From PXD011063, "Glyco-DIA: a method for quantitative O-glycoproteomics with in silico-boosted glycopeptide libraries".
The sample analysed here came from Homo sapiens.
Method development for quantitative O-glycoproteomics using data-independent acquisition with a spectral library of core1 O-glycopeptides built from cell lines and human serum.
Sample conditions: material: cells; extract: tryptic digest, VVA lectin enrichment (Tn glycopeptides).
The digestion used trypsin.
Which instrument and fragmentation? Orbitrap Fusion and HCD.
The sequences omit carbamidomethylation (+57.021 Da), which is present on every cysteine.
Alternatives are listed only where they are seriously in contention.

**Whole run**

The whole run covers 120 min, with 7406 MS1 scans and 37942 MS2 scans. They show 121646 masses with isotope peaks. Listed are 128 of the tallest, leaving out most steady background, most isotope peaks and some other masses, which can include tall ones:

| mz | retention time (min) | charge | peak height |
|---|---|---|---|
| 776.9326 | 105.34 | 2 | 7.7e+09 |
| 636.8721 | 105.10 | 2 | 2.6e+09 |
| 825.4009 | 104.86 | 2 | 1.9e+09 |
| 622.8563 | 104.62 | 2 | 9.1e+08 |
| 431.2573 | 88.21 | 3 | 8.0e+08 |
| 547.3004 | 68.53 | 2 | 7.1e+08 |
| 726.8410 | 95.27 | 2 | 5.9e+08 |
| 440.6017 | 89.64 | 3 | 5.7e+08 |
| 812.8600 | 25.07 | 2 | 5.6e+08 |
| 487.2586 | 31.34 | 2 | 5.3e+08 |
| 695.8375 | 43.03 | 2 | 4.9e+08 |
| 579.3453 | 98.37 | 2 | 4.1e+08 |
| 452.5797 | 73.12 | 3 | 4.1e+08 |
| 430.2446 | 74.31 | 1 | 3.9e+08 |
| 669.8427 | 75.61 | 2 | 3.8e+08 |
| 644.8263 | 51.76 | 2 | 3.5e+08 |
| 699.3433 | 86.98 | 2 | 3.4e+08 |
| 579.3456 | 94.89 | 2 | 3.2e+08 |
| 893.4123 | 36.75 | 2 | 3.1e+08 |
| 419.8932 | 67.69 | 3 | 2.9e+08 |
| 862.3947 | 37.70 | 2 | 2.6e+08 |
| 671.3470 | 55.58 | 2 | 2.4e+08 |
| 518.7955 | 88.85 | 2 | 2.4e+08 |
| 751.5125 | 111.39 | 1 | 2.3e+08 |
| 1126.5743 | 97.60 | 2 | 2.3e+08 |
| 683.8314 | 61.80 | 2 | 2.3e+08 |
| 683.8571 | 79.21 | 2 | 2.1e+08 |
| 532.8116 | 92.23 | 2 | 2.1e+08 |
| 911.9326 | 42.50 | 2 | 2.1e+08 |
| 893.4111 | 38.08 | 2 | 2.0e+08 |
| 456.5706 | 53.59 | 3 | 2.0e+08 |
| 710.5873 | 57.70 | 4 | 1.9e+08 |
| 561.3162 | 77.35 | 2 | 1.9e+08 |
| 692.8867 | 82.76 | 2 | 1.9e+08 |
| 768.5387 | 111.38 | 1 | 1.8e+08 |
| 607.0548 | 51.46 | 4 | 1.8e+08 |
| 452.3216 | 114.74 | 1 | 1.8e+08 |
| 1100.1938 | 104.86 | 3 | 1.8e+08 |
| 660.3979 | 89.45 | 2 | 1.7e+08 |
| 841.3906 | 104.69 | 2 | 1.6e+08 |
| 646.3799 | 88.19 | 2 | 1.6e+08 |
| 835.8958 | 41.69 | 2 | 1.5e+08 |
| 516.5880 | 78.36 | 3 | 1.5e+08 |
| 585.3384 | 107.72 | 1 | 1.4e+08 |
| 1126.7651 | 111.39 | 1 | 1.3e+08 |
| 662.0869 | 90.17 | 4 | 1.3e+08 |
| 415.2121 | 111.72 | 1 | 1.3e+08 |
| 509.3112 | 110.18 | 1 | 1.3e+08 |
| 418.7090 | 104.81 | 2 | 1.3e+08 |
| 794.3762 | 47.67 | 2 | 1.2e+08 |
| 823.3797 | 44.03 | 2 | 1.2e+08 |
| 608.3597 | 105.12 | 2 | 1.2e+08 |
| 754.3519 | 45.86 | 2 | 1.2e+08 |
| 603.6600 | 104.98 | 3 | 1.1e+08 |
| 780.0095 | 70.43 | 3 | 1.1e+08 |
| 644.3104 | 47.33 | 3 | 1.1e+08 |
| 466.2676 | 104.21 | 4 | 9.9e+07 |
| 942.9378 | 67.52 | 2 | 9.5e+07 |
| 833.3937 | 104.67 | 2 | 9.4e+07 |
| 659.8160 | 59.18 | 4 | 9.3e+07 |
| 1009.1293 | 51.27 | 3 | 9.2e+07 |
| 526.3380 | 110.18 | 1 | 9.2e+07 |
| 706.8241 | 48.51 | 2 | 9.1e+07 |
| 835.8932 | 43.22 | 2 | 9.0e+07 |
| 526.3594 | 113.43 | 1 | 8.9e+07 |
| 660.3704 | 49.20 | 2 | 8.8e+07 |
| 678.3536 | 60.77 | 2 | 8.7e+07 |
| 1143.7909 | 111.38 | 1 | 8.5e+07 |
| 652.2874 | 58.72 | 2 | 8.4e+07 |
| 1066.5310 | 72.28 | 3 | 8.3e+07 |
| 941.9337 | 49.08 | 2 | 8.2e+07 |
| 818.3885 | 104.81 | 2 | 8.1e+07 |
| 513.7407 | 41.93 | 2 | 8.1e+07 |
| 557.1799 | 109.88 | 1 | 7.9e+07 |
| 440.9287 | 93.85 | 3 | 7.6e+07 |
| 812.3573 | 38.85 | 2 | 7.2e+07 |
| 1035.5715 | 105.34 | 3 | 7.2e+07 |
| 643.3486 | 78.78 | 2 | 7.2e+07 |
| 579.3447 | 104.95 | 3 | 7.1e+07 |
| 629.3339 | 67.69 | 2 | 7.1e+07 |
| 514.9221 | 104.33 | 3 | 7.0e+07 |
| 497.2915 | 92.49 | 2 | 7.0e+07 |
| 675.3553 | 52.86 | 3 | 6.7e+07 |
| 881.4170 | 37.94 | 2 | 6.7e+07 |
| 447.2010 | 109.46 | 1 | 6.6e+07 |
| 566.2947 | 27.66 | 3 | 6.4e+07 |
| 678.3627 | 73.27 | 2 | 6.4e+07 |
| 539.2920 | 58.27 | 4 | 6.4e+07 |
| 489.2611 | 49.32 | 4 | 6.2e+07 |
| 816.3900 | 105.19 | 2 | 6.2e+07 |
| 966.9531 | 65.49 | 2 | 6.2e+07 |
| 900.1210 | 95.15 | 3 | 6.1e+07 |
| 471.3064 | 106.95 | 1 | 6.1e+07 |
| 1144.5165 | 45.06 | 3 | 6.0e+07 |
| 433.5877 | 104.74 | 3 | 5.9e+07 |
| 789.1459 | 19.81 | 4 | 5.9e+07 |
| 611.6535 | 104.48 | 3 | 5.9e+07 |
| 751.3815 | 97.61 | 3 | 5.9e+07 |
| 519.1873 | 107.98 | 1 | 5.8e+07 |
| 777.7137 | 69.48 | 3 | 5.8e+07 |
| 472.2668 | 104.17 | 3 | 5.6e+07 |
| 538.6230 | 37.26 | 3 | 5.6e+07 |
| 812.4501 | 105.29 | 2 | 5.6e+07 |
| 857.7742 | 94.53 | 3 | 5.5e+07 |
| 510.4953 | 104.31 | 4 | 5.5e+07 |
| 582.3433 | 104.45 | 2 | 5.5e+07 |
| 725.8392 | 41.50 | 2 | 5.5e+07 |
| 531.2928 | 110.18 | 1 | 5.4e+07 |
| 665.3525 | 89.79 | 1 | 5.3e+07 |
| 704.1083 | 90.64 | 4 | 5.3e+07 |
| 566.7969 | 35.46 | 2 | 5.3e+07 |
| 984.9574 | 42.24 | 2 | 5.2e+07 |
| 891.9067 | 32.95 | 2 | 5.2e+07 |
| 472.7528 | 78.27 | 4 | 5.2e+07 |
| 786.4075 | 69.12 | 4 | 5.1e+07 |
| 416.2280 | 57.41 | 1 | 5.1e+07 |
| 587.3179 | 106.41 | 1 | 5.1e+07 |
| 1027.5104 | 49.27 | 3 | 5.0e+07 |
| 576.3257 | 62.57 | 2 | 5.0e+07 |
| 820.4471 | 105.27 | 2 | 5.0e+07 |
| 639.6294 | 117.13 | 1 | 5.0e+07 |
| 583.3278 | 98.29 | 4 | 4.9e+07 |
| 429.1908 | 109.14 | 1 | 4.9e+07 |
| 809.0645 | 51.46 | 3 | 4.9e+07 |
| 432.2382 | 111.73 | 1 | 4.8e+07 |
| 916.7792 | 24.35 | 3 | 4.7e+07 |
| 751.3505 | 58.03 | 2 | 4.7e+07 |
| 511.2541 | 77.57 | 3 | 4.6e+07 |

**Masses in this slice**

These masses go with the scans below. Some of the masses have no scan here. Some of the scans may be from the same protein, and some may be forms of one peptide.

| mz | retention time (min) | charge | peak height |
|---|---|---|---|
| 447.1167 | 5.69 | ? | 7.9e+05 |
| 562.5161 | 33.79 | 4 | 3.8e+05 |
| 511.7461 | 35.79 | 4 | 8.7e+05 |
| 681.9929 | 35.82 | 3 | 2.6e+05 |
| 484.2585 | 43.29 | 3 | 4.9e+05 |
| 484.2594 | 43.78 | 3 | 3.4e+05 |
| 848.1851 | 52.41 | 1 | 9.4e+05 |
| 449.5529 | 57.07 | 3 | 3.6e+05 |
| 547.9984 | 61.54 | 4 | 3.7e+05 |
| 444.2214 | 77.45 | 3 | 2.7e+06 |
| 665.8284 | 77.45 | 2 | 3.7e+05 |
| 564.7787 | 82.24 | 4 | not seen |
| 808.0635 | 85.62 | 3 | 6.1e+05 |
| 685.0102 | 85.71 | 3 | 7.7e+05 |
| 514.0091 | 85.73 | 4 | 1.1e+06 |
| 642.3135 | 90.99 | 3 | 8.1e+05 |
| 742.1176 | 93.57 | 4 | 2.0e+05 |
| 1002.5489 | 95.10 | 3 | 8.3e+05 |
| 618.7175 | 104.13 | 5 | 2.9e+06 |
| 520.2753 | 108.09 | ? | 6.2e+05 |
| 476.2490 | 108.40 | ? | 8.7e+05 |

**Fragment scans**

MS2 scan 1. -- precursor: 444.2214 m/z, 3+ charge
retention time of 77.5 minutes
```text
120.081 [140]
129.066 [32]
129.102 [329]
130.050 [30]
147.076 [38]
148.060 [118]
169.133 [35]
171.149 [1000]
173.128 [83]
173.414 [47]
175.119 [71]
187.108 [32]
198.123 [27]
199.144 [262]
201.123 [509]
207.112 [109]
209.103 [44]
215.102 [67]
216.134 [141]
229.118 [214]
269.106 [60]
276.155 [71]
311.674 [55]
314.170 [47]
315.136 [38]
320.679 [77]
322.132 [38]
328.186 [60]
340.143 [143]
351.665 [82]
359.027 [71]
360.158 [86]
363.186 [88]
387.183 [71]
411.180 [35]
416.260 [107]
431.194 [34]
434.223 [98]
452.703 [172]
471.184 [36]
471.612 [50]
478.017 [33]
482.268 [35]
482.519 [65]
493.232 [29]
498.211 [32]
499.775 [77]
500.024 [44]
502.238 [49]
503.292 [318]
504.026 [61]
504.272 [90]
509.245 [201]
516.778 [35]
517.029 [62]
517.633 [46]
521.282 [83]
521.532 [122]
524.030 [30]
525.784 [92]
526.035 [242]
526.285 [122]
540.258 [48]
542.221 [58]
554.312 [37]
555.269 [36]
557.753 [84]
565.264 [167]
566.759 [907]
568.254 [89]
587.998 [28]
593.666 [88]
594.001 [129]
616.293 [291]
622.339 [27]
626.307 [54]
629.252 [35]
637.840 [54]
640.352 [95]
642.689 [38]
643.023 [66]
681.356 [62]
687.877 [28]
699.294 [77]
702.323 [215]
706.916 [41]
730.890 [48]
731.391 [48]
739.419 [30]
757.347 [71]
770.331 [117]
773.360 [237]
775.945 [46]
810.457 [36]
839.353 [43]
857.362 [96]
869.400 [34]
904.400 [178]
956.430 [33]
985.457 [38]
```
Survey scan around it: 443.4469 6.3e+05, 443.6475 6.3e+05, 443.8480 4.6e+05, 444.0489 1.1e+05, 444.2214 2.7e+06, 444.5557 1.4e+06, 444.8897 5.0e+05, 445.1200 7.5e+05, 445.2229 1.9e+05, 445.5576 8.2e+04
Proposed sequence: VVDLMAHMASKE
Conf.: confident, 99%
Other possibilities: none in contention
What each peak is:
y1-H2O: 130.050
y1: 148.060
a2: 171.149
int(VD-CO): 187.108
int(SK-H2O): 198.123
b2: 199.144
int(DL-CO): 201.123
y4-NH3^2: 209.103
int(VD): 215.102
int(SK): 216.134
int(DL): 229.118
int(HM): 269.106
y2: 276.155
b3: 314.170
int(VDL): 328.186
int(MAH): 340.143
y6^2: 351.665
int(DLM): 360.158
y3: 363.186
y7^2: 387.183
int(AHMA): 411.180
int(DLMA): 431.194
y4: 434.223
y8^2: 452.703
int(MAHM): 471.184
y9^2: 509.245
y10-H2O^2: 557.753
y5: 565.264
y10^2: 566.759
y11^2: 616.293
y6: 702.323
y7: 773.360
y8: 904.400

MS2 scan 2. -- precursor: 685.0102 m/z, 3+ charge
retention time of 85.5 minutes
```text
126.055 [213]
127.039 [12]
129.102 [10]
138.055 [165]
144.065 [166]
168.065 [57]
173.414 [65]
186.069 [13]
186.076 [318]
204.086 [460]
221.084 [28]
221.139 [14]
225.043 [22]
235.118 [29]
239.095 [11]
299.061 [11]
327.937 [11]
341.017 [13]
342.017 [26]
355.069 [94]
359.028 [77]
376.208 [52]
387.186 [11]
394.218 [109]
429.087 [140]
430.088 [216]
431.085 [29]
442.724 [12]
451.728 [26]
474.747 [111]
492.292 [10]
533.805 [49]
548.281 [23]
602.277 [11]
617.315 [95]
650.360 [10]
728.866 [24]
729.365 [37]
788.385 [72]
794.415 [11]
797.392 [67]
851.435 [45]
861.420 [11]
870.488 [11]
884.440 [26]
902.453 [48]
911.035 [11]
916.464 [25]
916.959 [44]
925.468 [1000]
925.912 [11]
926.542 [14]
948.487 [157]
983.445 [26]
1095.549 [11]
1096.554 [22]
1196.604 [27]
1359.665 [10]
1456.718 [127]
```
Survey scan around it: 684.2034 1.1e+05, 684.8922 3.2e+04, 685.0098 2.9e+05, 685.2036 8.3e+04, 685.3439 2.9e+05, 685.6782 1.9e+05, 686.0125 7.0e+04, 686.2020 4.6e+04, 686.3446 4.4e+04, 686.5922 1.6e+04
Proposed sequence: KQHPYTFPGGSGTVFAR with O-linked sugar of composition HexNAc1 (+203.079 Da) (unlocalised)
Conf.: probable, 90%
Other possibilities: none in contention
What each peak is:
oxonium HexNAc fragment: 138.055
oxonium HexNAc fragment: 144.065
oxonium HexNAc-2H2O: 168.065
oxonium HexNAc-H2O: 186.076
oxonium HexNAc: 204.086
int(HP): 235.118
b3-H2O: 376.208
b3: 394.218
b7-H2O^2: 442.724
b7^2: 451.728
y10^2: 474.747
y4: 492.292
y11^2: 548.281
Y0^3: 617.315
y6: 650.360
y14^2: 728.866
b14^2: 729.365
y15-H2O^2: 788.385
y8: 794.415
y15^2: 797.392
y9: 851.435
y16^2: 861.420
b7-H2O: 884.440
b7: 902.453
Y0^2: 925.468
y10: 948.487
y11: 1095.549
y12: 1196.604
y13: 1359.665
y14: 1456.718

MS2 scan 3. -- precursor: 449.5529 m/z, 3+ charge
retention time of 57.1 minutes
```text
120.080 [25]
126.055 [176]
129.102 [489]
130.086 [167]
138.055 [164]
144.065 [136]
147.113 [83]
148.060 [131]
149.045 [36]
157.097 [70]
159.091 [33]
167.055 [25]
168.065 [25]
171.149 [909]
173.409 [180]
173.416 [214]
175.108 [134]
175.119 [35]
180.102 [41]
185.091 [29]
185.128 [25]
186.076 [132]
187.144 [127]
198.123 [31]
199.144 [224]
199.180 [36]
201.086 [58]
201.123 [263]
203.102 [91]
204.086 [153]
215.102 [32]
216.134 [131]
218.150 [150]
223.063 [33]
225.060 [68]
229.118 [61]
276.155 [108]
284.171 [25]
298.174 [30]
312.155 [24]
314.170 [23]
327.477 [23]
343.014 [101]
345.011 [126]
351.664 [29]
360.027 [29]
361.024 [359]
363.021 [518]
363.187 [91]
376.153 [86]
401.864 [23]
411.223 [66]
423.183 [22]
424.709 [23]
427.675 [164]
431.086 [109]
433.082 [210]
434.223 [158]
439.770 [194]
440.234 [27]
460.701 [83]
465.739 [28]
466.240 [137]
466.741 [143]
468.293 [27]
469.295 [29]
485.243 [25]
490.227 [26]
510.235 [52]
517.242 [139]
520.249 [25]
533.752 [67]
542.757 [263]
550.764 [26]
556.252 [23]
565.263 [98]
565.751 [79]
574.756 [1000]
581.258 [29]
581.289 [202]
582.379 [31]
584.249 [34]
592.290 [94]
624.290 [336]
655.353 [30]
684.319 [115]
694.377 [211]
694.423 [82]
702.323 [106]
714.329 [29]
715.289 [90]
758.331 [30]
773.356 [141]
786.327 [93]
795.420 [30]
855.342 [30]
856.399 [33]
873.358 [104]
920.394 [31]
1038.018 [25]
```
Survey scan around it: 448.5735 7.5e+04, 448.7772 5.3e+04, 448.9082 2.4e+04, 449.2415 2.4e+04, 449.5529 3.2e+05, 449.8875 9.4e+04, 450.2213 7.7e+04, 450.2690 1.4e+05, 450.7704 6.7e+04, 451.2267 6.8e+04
Against scan 1, the neutral mass is about 15.99 Da heavier. Recurring here: scan 1's y1, y2, y3, y4, y5, y6, y6^2 and y7. Moved by the same mass, divided by the ion's charge: that scan's y8 to 920.394, y8^2 to 460.701, y9^2 to 517.242, y10^2 to 574.756, y11^2 to 624.290.
Proposed sequence: VVDLM[Oxidation]AHMASKE
Conf.: confident, 99%
Other possibilities: none in contention
What each peak is:
y1: 148.060
a2: 171.149
b2: 199.144
y2: 276.155
b3: 314.170
y6^2: 351.664
y3: 363.187
int(DLM[Oxidation]): 376.153
y4: 434.223
y8^2: 460.701
y9-CH4SO^2: 485.243
y9^2: 517.242
y10-CH4SO^2: 542.757
y5: 565.263
y10-H2O^2: 565.751
y10^2: 574.756
y11-CH4SO^2: 592.290
y11^2: 624.290
y6: 702.323
y7: 773.356
y8-CH4SO: 856.399
y8: 920.394

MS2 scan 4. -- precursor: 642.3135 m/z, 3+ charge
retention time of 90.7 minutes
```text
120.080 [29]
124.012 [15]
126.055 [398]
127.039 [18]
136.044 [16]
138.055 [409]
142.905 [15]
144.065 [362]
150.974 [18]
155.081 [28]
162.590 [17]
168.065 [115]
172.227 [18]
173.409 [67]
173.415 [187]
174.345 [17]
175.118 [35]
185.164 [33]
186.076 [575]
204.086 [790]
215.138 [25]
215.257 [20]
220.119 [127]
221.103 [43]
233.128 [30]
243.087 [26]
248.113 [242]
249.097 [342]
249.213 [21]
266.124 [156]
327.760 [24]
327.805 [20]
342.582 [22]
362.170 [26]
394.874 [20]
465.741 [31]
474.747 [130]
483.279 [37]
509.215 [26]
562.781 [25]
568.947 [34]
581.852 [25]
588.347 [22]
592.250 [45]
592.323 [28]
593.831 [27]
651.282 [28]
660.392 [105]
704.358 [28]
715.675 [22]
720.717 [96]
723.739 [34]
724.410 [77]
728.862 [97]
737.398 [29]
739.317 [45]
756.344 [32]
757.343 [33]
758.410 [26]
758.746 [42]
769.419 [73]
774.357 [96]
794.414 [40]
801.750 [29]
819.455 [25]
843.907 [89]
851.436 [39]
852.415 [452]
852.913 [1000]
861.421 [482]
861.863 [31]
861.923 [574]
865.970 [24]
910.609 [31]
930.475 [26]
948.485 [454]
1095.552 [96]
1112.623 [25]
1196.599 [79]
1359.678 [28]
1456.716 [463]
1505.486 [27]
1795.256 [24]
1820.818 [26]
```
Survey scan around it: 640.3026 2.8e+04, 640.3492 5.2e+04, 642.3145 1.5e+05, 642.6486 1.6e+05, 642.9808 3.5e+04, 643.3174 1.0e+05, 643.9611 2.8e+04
Proposed sequence: QHPYTFPGGSGTVFAR, carrying O-linked sugar of composition HexNAc1 (+203.079 Da) at an undetermined site
Conf.: probable, 90%
Other possibilities: none in contention
What each peak is:
imm. F: 120.080
oxonium HexNAc fragment: 138.055
oxonium HexNAc fragment: 144.065
int(PG): 155.081
oxonium HexNAc-2H2O: 168.065
y1: 175.118
oxonium HexNAc-H2O: 186.076
oxonium HexNAc: 204.086
b2-H2O: 248.113
b2-NH3: 249.097
b2: 266.124
int(PYT): 362.170
y10-H2O^2: 465.741
y10^2: 474.747
b4-NH3: 509.215
y14^2: 728.862
y7: 737.398
b6-H2O: 756.344
b6: 774.357
y8: 794.414
y9: 851.436
Y0^2: 861.421
Y0^2 iso1: 861.923
y10-H2O: 930.475
y10: 948.485
y11: 1095.552
y12: 1196.599
y13: 1359.678
y14: 1456.716

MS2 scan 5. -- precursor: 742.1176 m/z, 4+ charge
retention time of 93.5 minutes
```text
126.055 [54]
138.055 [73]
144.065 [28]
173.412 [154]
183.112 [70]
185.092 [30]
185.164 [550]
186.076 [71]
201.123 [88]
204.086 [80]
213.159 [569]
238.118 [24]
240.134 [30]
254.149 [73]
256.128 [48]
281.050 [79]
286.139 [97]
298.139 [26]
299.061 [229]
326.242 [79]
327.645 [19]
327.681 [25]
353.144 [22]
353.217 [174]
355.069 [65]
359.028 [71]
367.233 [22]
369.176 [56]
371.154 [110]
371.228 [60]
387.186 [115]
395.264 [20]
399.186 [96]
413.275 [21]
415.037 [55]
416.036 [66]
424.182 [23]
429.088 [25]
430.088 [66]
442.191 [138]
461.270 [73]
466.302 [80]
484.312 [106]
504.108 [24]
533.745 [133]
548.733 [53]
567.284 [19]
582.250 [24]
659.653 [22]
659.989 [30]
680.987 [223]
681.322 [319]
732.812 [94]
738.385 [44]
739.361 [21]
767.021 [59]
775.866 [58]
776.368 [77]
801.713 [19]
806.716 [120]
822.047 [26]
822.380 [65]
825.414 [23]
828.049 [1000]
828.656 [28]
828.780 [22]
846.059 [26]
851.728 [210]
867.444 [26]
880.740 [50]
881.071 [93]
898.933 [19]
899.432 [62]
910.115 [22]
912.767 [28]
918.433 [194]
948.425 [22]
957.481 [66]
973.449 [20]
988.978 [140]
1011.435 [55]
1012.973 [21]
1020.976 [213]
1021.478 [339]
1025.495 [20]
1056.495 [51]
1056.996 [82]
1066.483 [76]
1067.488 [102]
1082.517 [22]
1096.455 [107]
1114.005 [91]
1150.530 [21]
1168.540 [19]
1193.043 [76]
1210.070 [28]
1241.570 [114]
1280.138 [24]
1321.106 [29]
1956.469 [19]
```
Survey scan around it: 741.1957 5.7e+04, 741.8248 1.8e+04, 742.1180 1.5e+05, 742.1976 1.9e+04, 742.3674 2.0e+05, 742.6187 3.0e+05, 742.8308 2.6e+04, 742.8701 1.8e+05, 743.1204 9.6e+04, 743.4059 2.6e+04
Proposed sequence: VIISAPSADAPM[Oxidation]FVM[Oxidation]GVNHEKYDNSLK
Conf.: confident, 99%
Other possibilities: none in contention
What each peak is:
int(IS-H2O): 183.112
int(PS): 185.092
a2: 185.164
int(IS): 201.123
b2: 213.159
int(SAP-H2O): 238.118
int(SAP): 256.128
b3: 326.242
int(PSAD): 371.154
b4-H2O: 395.264
b4: 413.275
int(PSADA): 442.191
y4: 461.270
b5-H2O: 466.302
b5: 484.312
y9^2: 567.284
y17^3: 680.987
y17^3 iso1: 681.322
y6: 739.361
y13^2: 775.866
y13^2 iso1: 776.368
y22^3: 828.049
y23^3: 851.728
y24^3: 880.740
y24^3 iso1: 881.071
y15^2: 898.933
y25^3: 918.433
y17-CH4SO^2: 988.978
y17^2: 1020.976
y17^2 iso1: 1021.478
y18^2: 1056.495
y18^2 iso1: 1056.996
y19^2: 1114.005
y21^2: 1193.043
y22^2: 1241.570

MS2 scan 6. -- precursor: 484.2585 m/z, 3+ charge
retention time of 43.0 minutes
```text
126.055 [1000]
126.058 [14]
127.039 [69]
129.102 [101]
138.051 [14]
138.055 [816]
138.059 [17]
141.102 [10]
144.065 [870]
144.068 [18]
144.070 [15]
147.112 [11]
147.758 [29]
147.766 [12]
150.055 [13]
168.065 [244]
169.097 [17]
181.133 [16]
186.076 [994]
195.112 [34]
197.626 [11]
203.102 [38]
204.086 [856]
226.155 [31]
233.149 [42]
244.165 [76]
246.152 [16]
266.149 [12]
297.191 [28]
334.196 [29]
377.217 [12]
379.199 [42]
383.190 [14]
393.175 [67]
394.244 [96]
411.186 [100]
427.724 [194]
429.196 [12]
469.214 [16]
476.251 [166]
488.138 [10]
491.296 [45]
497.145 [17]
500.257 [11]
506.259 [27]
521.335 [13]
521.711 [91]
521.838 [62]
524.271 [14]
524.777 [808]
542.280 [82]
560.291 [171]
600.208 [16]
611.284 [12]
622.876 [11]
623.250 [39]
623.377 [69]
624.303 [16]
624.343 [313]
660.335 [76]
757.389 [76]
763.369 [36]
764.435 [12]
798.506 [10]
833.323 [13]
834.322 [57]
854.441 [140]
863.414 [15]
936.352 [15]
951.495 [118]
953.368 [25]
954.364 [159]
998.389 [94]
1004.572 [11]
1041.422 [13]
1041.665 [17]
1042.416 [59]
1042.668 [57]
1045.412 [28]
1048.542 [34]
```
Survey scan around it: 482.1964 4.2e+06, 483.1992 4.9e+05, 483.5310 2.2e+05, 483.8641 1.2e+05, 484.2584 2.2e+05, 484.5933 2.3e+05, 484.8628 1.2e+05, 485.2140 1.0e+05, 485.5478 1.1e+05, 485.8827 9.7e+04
Proposed sequence: KAPPPPPTSMPK + O-linked sugar of composition HexNAc1 (+203.079 Da) (site open)
Conf.: probable, 90%
Other possibilities: none in contention
What each peak is:
y1-H2O: 129.102
oxonium HexNAc fragment: 138.055
int(AP-CO): 141.102
oxonium HexNAc fragment: 144.065
y1: 147.112
oxonium HexNAc-2H2O: 168.065
int(AP): 169.097
oxonium HexNAc-H2O: 186.076
int(PP): 195.112
b4^2: 197.626
oxonium HexNAc: 204.086
y2-H2O: 226.155
y2: 244.165
b5^2: 246.152
int(APP): 266.149
b3: 297.191
b7-H2O^2: 334.196
b4-NH3: 377.217
y7^2: 379.199
int(PPTS): 383.190
b4: 394.244
y8^2: 427.724
y9^2: 476.251
b5: 491.296
y10^2: 524.777
b11-H2O^2: 542.280
y11^2: 560.291
int(PPPTSM): 611.284
Y0^2: 624.343
y6: 660.335
y7: 757.389
y8: 854.441
y9: 951.495
y10: 1048.542

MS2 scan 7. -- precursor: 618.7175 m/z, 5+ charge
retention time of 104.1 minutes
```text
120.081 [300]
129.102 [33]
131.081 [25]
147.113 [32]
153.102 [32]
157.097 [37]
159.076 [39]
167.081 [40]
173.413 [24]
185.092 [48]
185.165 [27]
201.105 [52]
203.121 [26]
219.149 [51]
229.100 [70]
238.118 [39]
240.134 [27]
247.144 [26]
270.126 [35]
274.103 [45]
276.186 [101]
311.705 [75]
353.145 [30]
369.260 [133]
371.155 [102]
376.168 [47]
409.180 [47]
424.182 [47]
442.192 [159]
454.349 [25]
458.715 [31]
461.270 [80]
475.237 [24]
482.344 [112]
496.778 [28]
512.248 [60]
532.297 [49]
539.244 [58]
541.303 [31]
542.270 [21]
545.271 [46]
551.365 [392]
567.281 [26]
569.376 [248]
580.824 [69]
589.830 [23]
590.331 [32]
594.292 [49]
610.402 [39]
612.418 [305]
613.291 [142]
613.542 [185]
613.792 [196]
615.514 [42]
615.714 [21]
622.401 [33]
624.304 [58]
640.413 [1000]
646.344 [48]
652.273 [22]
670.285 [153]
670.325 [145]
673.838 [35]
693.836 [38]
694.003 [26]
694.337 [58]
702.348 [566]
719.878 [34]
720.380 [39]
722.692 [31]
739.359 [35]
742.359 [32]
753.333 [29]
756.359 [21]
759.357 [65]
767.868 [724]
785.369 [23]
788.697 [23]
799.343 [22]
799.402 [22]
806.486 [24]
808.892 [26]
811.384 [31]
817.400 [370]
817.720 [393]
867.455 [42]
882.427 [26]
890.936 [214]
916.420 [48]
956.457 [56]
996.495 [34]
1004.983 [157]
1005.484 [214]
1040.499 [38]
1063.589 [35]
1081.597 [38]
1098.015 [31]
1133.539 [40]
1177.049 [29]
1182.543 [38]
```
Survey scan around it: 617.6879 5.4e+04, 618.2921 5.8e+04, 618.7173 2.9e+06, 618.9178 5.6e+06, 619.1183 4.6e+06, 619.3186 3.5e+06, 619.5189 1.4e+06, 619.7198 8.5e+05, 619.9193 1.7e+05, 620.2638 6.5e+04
Relative to scan 5, the neutral mass is about 124.11 Da heavier. Shared peaks include that scan's y4, y6 and y9^2.
Proposed sequence: RVIISAPSADAPMFVMGVNHEKYDNSLK
Conf.: confident, 99%
Other possibilities: none in contention
What each peak is:
b2-NH3^2: 120.081
y1-H2O: 129.102
int(SA-CO): 131.081
y1: 147.113
int(GV): 157.097
int(SA): 159.076
int(PS-H2O): 167.081
int(PS): 185.092
int(PM-CO): 201.105
int(FV-CO): 219.149
int(PM): 229.100
int(FV): 247.144
int(SAD): 274.103
b5-H2O^2: 276.186
b6-H2O^2: 311.705
b3: 369.260
int(PSAD): 371.155
int(PMF): 376.168
int(PSADA): 442.192
a4: 454.349
y4: 461.270
int(PMFV): 475.237
b4: 482.344
b10-H2O^2: 496.778
y13^3: 512.248
b11-H2O^2: 532.297
int(PSADAP): 539.244
b11^2: 541.303
y14^3: 545.271
b5-H2O: 551.365
y9^2: 567.281
b5: 569.376
b12-H2O^2: 580.824
b12^2: 589.830
b12^2 iso1: 590.331
y15^3: 594.292
a6: 612.418
b6-H2O: 622.401
y10^2: 624.304
b6: 640.413
b13-H2O^2: 646.344
y17^3: 670.325
y11^2: 673.838
y12-NH3^2: 693.836
y18^3: 694.003
y18^3 iso1: 694.337
y12^2: 702.348
b14-H2O^2: 719.878
b14-H2O^2 iso1: 720.380
y6: 739.359
y13-NH3^2: 759.357
y13^2: 767.868
b8-H2O: 806.486
y14-NH3^2: 808.892
y14^2: 817.400
y7: 867.455
y15-NH3^2: 882.427
y15^2: 890.936
y16^2: 956.457
y8: 996.495
y17^2: 1004.983
y17^2 iso1: 1005.484
y18^2: 1040.499
b11-H2O: 1063.589
b11: 1081.597
y19^2: 1098.015
y21^2: 1177.049

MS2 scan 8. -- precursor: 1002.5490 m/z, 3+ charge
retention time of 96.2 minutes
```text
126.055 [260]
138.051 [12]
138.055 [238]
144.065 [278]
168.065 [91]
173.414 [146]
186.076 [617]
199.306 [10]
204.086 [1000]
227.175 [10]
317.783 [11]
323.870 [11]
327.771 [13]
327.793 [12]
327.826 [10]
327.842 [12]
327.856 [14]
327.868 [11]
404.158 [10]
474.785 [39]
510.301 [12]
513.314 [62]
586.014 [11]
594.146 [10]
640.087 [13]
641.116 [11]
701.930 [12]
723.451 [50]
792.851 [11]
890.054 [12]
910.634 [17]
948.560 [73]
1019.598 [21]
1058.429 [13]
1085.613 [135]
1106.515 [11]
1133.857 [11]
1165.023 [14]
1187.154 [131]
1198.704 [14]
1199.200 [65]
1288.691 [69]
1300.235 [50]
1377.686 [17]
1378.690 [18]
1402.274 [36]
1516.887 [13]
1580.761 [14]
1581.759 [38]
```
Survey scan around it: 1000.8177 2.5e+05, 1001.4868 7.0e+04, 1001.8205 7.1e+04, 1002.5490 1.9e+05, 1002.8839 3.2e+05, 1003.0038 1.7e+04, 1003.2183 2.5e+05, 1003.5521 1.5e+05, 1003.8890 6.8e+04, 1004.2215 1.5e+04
Proposed sequence: none found

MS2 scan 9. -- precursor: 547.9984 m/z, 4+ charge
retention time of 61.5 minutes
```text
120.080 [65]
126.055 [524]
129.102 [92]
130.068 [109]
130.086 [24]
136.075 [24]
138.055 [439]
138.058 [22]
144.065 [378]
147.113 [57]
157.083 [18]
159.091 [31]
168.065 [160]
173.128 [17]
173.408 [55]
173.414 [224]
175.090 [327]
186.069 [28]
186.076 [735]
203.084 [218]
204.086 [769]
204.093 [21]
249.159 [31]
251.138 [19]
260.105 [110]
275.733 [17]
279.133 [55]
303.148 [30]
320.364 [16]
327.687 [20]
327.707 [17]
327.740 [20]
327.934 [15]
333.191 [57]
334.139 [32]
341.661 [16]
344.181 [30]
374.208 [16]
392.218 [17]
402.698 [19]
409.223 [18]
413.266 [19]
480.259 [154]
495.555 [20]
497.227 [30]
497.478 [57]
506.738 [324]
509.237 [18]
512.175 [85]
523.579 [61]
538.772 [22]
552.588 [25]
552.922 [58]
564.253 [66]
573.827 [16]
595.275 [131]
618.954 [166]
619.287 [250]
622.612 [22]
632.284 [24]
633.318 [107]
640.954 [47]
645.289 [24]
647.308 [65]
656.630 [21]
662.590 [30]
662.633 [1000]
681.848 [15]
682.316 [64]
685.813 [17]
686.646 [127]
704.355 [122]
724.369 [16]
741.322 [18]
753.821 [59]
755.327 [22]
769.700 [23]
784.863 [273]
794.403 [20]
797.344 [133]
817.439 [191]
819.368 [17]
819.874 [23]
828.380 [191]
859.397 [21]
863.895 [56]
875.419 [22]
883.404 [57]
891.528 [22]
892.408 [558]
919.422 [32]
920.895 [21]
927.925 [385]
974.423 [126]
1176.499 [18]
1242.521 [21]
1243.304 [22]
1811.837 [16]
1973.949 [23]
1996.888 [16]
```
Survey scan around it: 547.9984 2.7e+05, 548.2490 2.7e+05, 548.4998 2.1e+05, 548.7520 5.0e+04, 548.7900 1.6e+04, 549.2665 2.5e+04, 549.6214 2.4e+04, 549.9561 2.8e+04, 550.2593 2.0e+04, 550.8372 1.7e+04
Proposed sequence: MAGASPTKDDSKDSDFWK with O-linked sugar of composition HexNAc1 (+203.079 Da); the site is not settled
Conf.: probable, 90%
Other possibilities: none in contention
What each peak is:
imm. F: 120.080
y1-H2O: 129.102
y1-NH3: 130.086
oxonium HexNAc fragment: 138.055
oxonium HexNAc fragment: 144.065
y1: 147.113
imm. W: 159.091
oxonium HexNAc-2H2O: 168.065
a2: 175.090
oxonium HexNAc-H2O: 186.076
b2: 203.084
oxonium HexNAc: 204.086
b3: 260.105
y2: 333.191
y5^2: 341.661
y3: 480.259
y8^2: 506.738
y13^3: 523.579
y14^3: 552.588
y9^2: 564.253
b12^2: 595.275
y17^3: 618.954
y17^3 iso1: 619.287
Y0^3: 662.633
y5: 682.316
y11^2: 685.813
b15^2: 753.821
y13^2: 784.863
y6: 797.344
y14-H2O^2: 819.368
y14-H2O^2 iso1: 819.874
y14^2: 828.380
b9: 859.397
y15^2: 863.895
y16-H2O^2: 883.404
y16^2: 892.408
y17-NH3^2: 919.422
y17^2: 927.925
b10: 974.423
y10: 1242.521

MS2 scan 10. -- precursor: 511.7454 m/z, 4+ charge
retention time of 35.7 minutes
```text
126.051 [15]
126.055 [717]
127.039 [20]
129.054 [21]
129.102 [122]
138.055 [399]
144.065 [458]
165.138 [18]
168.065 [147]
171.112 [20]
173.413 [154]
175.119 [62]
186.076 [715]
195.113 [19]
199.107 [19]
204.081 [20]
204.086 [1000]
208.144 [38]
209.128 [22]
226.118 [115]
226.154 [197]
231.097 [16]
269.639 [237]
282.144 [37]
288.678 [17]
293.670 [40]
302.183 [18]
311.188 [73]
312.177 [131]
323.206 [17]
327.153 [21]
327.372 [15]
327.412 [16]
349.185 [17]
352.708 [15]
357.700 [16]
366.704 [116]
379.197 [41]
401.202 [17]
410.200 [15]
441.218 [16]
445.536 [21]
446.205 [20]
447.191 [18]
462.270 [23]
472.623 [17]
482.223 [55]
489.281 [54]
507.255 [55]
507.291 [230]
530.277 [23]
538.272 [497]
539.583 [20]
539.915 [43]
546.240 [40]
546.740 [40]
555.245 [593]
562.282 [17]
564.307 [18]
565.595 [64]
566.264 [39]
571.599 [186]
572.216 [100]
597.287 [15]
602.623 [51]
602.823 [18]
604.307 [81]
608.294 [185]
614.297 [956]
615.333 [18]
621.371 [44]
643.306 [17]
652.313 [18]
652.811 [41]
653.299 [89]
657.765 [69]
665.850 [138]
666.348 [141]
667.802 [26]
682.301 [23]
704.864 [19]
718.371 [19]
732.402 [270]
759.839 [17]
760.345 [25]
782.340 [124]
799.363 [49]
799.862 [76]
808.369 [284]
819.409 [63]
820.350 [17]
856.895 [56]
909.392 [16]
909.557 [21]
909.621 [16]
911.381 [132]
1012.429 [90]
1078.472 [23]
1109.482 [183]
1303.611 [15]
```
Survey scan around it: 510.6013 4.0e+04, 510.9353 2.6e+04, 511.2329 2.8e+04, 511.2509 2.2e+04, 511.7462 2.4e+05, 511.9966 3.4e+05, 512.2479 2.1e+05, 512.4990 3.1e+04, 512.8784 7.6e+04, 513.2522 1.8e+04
Proposed sequence: KPPPSPQPTEEDPEHR, carrying O-linked sugar of composition HexNAc1 (+203.079 Da) at an undetermined site
Conf.: probable, 90%
Other possibilities: none in contention
What each peak is:
oxonium HexNAc fragment: 138.055
oxonium HexNAc fragment: 144.065
oxonium HexNAc-2H2O: 168.065
int(PT-CO): 171.112
y1: 175.119
oxonium HexNAc-H2O: 186.076
int(PP): 195.113
int(PT): 199.107
oxonium HexNAc: 204.086
b2-H2O: 208.144
b2-NH3: 209.128
int(PQ): 226.118
b2: 226.154
int(TE): 231.097
y4^2: 269.639
int(PPS): 282.144
b6-H2O^2: 293.670
y2: 312.177
b3: 323.206
y5^2: 327.153
b7-H2O^2: 357.700
b7^2: 366.704
int(PPPS): 379.197
int(PSPQ): 410.200
y3: 441.218
y11^3: 445.536
y7-H2O^2: 447.191
b5-H2O: 489.281
int(PPSPQ): 507.255
b5: 507.291
b10^2: 530.277
y4: 538.272
y9-H2O^2: 546.240
y9-H2O^2 iso1: 546.740
y9^2: 555.245
y15^3: 571.599
int(PTEED): 572.216
int(PPPSPQ): 604.307
Y0^3: 614.297
b12-H2O^2: 643.306
b12^2: 652.313
y5: 653.299
y11^2: 667.802
int(PQPTEE): 682.301
b7: 732.402
y13^2: 759.839
y13^2 iso1: 760.345
y6: 782.340
y14-H2O^2: 799.363
y14-NH3^2: 799.862
y14^2: 808.369
y15^2: 856.895
y7: 911.381
y8: 1012.429
y9: 1109.482
b12: 1303.611

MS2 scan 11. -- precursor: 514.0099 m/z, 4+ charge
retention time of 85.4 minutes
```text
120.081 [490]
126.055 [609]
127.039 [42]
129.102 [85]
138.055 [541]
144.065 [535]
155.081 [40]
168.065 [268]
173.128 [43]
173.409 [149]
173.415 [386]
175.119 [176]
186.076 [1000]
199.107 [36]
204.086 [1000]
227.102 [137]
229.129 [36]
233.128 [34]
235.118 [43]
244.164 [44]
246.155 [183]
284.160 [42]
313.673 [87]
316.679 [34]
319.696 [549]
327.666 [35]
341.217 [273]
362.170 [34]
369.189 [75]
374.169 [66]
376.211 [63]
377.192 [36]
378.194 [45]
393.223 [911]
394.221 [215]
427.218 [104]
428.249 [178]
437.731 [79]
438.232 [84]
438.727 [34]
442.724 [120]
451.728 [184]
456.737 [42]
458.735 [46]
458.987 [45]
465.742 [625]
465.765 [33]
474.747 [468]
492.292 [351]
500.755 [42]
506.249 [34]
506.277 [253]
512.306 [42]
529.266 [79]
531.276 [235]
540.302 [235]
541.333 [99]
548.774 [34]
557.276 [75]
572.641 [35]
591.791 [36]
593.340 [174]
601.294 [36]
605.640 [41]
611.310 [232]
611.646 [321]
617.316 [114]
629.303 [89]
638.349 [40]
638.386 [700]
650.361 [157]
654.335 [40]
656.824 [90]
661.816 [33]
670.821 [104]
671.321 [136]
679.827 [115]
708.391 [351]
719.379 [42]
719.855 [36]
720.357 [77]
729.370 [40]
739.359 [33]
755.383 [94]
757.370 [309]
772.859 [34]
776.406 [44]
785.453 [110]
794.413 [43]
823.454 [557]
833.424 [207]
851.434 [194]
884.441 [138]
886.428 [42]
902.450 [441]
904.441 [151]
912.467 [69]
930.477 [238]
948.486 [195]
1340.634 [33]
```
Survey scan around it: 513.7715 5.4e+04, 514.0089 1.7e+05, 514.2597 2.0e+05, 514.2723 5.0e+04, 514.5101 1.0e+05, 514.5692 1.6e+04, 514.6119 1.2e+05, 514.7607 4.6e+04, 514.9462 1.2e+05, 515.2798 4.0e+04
Proposed sequence: KQHPYTFPGGSGTVFAR with O-linked sugar of composition HexNAc1 (+203.079 Da) (unlocalised)
Conf.: probable, 90%
Other possibilities: none in contention
What each peak is:
b2-H2O^2: 120.081
oxonium HexNAc fragment: 138.055
oxonium HexNAc fragment: 144.065
int(PG): 155.081
oxonium HexNAc-2H2O: 168.065
y1: 175.119
oxonium HexNAc-H2O: 186.076
oxonium HexNAc: 204.086
y2-NH3: 229.129
int(HP): 235.118
y2: 246.155
y6-H2O^2: 316.679
int(PYT): 362.170
b6-H2O^2: 369.189
b3-H2O: 376.211
b3-NH3: 377.192
b6^2: 378.194
y3: 393.223
b3: 394.221
b7-H2O^2: 442.724
b7^2: 451.728
y10-H2O^2: 465.742
y10^2: 474.747
y4: 492.292
b10^2: 557.276
b11-H2O^2: 591.791
y5: 593.340
Y0^3: 617.316
b12^2: 629.303
y6: 650.361
b5: 654.335
b13-H2O^2: 670.821
b13-H2O^2 iso1: 671.321
b13^2: 679.827
y7-H2O: 719.379
y14-H2O^2: 719.855
b6: 755.383
y8-H2O: 776.406
y8: 794.413
y9-H2O: 833.424
y9: 851.434
b7-H2O: 884.441
b7: 902.450
y10-H2O: 930.477
y10: 948.486
b13-H2O: 1340.634

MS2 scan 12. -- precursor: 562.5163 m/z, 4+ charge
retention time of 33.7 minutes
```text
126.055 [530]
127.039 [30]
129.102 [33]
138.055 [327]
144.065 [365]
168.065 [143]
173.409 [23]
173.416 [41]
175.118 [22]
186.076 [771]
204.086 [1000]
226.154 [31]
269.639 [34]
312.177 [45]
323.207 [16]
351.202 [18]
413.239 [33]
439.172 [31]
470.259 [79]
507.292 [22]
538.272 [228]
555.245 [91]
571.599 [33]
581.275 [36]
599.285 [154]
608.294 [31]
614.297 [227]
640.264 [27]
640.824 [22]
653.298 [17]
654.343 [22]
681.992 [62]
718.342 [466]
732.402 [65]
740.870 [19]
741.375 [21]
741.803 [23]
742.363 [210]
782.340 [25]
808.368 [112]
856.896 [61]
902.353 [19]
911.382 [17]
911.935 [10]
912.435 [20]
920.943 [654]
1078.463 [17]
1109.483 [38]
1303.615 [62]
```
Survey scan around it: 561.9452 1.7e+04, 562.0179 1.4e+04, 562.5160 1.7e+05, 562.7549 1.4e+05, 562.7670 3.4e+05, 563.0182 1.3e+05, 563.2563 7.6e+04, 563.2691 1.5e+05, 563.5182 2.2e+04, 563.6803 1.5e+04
Proposed sequence: KPPPSPQPTEEDPEHR + O-linked sugar of composition HexNAc2 (+406.159 Da) (site open)
Conf.: probable, 90%
Other possibilities: none in contention
What each peak is:
oxonium HexNAc fragment: 138.055
oxonium HexNAc fragment: 144.065
oxonium HexNAc-2H2O: 168.065
y1: 175.118
oxonium HexNAc-H2O: 186.076
oxonium HexNAc: 204.086
b2: 226.154
y4^2: 269.639
y2: 312.177
b3: 323.207
b5: 507.292
y4: 538.272
y9^2: 555.245
y15^3: 571.599
Y0^3: 614.297
y5: 653.298
Y1^3: 681.992
b7: 732.402
y6: 782.340
y14^2: 808.368
y15^2: 856.896
y7: 911.382
Y0^2: 920.943
y9: 1109.483
b12: 1303.615

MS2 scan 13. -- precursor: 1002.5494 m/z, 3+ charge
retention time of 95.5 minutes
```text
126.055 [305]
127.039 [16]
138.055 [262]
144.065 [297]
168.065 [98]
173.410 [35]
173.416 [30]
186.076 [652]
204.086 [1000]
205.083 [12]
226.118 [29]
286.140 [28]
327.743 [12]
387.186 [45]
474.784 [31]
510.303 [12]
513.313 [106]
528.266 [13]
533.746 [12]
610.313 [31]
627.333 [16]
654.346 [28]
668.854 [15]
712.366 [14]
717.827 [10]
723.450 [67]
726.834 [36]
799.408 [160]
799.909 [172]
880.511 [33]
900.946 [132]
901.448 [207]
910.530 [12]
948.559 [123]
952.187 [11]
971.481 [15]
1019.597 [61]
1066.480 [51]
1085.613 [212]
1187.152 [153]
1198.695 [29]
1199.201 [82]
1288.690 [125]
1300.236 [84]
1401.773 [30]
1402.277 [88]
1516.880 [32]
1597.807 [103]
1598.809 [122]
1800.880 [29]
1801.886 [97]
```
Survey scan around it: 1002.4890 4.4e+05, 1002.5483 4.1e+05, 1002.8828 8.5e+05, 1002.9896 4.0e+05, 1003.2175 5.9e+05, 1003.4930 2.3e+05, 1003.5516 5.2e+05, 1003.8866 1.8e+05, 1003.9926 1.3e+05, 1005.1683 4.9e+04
Proposed sequence: no reliable match

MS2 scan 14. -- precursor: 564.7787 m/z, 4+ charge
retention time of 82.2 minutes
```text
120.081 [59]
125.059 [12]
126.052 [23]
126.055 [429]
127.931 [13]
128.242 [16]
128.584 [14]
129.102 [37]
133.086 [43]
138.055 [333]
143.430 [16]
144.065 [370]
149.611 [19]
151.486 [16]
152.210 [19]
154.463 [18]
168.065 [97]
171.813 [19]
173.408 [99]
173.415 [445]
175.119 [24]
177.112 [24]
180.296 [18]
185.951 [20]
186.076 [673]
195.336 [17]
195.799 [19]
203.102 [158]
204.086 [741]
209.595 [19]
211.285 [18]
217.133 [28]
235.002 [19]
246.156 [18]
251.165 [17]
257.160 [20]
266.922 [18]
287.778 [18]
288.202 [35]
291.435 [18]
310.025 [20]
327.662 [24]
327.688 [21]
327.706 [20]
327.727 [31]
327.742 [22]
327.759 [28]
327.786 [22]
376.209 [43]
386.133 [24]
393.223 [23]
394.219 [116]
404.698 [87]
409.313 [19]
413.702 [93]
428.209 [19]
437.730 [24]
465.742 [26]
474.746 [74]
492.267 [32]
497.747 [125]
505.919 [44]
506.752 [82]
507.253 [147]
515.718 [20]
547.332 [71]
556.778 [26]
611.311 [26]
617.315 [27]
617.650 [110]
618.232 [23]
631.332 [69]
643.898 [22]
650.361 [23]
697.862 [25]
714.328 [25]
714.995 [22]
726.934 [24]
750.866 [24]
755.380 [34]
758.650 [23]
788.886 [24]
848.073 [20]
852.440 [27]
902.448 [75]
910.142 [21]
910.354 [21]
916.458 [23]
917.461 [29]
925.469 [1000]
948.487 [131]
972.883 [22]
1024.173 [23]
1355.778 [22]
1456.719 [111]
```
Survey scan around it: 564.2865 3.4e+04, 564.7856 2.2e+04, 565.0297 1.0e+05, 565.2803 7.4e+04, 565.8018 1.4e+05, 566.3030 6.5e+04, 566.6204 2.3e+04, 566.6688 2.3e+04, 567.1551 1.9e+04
Proposed sequence: KQHPYTFPGGSGTVFAR with O-linked sugar of composition HexNAc2 (+406.159 Da); the site is not settled
Conf.: probable, 90%
Other possibilities: none in contention
What each peak is:
b2-H2O^2: 120.081
oxonium HexNAc fragment: 138.055
oxonium HexNAc fragment: 144.065
oxonium HexNAc-2H2O: 168.065
y1: 175.119
oxonium HexNAc-H2O: 186.076
oxonium HexNAc: 204.086
y2: 246.156
b2: 257.160
b3-H2O: 376.209
y3: 393.223
b3: 394.219
y10-H2O^2: 465.742
y10^2: 474.746
Y0^3: 617.315
y6: 650.361
b6: 755.380
y15-NH3^2: 788.886
b7: 902.448
Y0^2: 925.469
y10: 948.487
y14: 1456.719

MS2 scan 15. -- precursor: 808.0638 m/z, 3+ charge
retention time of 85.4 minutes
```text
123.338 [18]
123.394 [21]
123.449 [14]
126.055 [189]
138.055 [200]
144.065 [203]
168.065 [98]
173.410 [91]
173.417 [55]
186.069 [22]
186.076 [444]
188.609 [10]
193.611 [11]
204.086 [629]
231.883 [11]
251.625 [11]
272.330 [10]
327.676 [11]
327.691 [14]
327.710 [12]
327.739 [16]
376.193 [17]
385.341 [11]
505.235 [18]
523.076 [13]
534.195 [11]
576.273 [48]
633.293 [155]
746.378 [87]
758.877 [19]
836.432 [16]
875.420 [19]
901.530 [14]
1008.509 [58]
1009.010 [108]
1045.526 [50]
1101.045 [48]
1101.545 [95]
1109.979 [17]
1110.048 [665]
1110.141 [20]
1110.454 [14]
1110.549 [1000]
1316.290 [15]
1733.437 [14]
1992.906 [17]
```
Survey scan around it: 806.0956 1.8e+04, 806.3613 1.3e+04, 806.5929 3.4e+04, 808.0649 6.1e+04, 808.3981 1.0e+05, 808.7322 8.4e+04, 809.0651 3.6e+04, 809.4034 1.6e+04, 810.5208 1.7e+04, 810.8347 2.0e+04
Proposed sequence: none found

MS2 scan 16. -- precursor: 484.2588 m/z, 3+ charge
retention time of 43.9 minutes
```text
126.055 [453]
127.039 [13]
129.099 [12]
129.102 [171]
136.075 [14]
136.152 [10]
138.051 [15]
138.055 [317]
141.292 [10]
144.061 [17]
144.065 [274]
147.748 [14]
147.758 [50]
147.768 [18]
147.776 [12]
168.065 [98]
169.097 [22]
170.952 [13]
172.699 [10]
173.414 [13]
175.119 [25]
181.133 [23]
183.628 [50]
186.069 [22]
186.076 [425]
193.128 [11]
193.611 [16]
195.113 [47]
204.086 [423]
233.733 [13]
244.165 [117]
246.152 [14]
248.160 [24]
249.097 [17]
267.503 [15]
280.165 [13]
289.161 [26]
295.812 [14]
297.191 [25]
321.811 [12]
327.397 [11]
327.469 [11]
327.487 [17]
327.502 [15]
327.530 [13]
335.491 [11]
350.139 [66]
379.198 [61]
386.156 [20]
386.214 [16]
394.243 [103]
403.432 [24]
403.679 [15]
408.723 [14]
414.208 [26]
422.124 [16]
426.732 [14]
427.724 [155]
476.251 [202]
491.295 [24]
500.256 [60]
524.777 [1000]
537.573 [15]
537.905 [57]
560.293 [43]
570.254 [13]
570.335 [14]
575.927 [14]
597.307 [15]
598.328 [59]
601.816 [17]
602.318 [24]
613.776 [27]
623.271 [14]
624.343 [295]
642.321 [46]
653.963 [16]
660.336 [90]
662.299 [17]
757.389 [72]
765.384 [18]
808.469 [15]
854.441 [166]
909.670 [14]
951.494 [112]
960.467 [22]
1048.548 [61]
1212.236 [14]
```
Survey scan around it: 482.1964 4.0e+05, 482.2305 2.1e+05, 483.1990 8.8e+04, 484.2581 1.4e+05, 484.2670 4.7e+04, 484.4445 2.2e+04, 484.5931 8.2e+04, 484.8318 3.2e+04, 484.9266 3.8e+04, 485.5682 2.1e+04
Proposed sequence: KAPPPPPTSMPK with O-linked sugar of composition HexNAc1 (+203.079 Da) (unlocalised)
Conf.: probable, 90%
Other possibilities: none in contention
What each peak is:
y1-H2O: 129.102
oxonium HexNAc fragment: 138.055
oxonium HexNAc fragment: 144.065
oxonium HexNAc-2H2O: 168.065
int(AP): 169.097
oxonium HexNAc-H2O: 186.076
int(PP): 195.113
oxonium HexNAc: 204.086
y2: 244.165
b5^2: 246.152
b3-NH3: 280.165
b3: 297.191
y7^2: 379.198
b4: 394.243
y8^2: 427.724
y9^2: 476.251
b5: 491.295
y10^2: 524.777
y11^2: 560.293
b6-H2O: 570.335
Y0^2: 624.343
y6-H2O: 642.321
y6: 660.336
y7: 757.389
y8: 854.441
y9: 951.494
y10: 1048.548

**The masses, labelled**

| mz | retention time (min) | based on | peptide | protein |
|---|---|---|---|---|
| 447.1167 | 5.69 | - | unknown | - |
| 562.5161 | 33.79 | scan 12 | KPPPSPQPTEEDPEHR + O-linked sugar of composition HexNAc2 (+406.159 Da) (site open) | OS9 |
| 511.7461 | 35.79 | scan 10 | KPPPSPQPTEEDPEHR + O-linked sugar of composition HexNAc1 (+203.079 Da) (site open) | OS9 |
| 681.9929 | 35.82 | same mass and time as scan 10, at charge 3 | KPPPSPQPTEEDPEHR, carrying O-linked sugar of composition HexNAc1 (+203.079 Da) at an undetermined site | OS9 |
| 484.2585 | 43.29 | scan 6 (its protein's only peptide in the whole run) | KAPPPPPTSMPK, carrying O-linked sugar of composition HexNAc1 (+203.079 Da) at an undetermined site | SEC16A (rests on one peptide) |
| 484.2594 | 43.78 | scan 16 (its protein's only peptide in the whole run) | KAPPPPPTSMPK + O-linked sugar of composition HexNAc1 (+203.079 Da) (site open) | SEC16A (rests on one peptide) |
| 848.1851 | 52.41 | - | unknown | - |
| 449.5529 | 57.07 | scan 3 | VVDLM[Oxidation]AHMASKE | GAPDH |
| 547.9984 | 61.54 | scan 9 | MAGASPTKDDSKDSDFWK + O-linked sugar of composition HexNAc1 (+203.079 Da) (site open) | OS9 |
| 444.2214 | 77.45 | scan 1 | VVDLMAHMASKE | GAPDH |
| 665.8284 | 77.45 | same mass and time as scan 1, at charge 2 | VVDLMAHMASKE | GAPDH |
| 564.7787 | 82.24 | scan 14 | KQHPYTFPGGSGTVFAR with O-linked sugar of composition HexNAc2 (+406.159 Da) (unlocalised) | GALNT2 |
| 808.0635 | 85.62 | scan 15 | unknown | - |
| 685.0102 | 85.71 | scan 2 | KQHPYTFPGGSGTVFAR with O-linked sugar of composition HexNAc1 (+203.079 Da); the site is not settled | GALNT2 |
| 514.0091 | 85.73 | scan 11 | KQHPYTFPGGSGTVFAR + O-linked sugar of composition HexNAc1 (+203.079 Da) (site open) | GALNT2 |
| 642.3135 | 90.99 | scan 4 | QHPYTFPGGSGTVFAR with O-linked sugar of composition HexNAc1 (+203.079 Da); the site is not settled | GALNT2 |
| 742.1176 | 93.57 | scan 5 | VIISAPSADAPM[Oxidation]FVM[Oxidation]GVNHEKYDNSLK | GAPDH |
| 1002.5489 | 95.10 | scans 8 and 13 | unknown | - |
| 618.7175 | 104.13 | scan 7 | RVIISAPSADAPMFVMGVNHEKYDNSLK | GAPDH |
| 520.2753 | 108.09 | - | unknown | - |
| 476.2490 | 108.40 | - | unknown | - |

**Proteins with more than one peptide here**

- Scans 1, 3, 5 and 7: 3 peptides of Glyceraldehyde-3-phosphate dehydrogenase (GAPDH, P04406). These scans cover residues 118-145 and 324-335 of its 335 residues.
- Scans 2, 4, 11 and 14: 2 peptides of Polypeptide N-acetylgalactosaminyltransferase 2 (GALNT2, Q10471). These scans cover residues 363-379 of its 571 residues.
- Scans 9, 10 and 12: 2 peptides of Protein OS-9 (OS9, Q13438). These scans cover residues 296-313 and 525-540 of its 667 residues.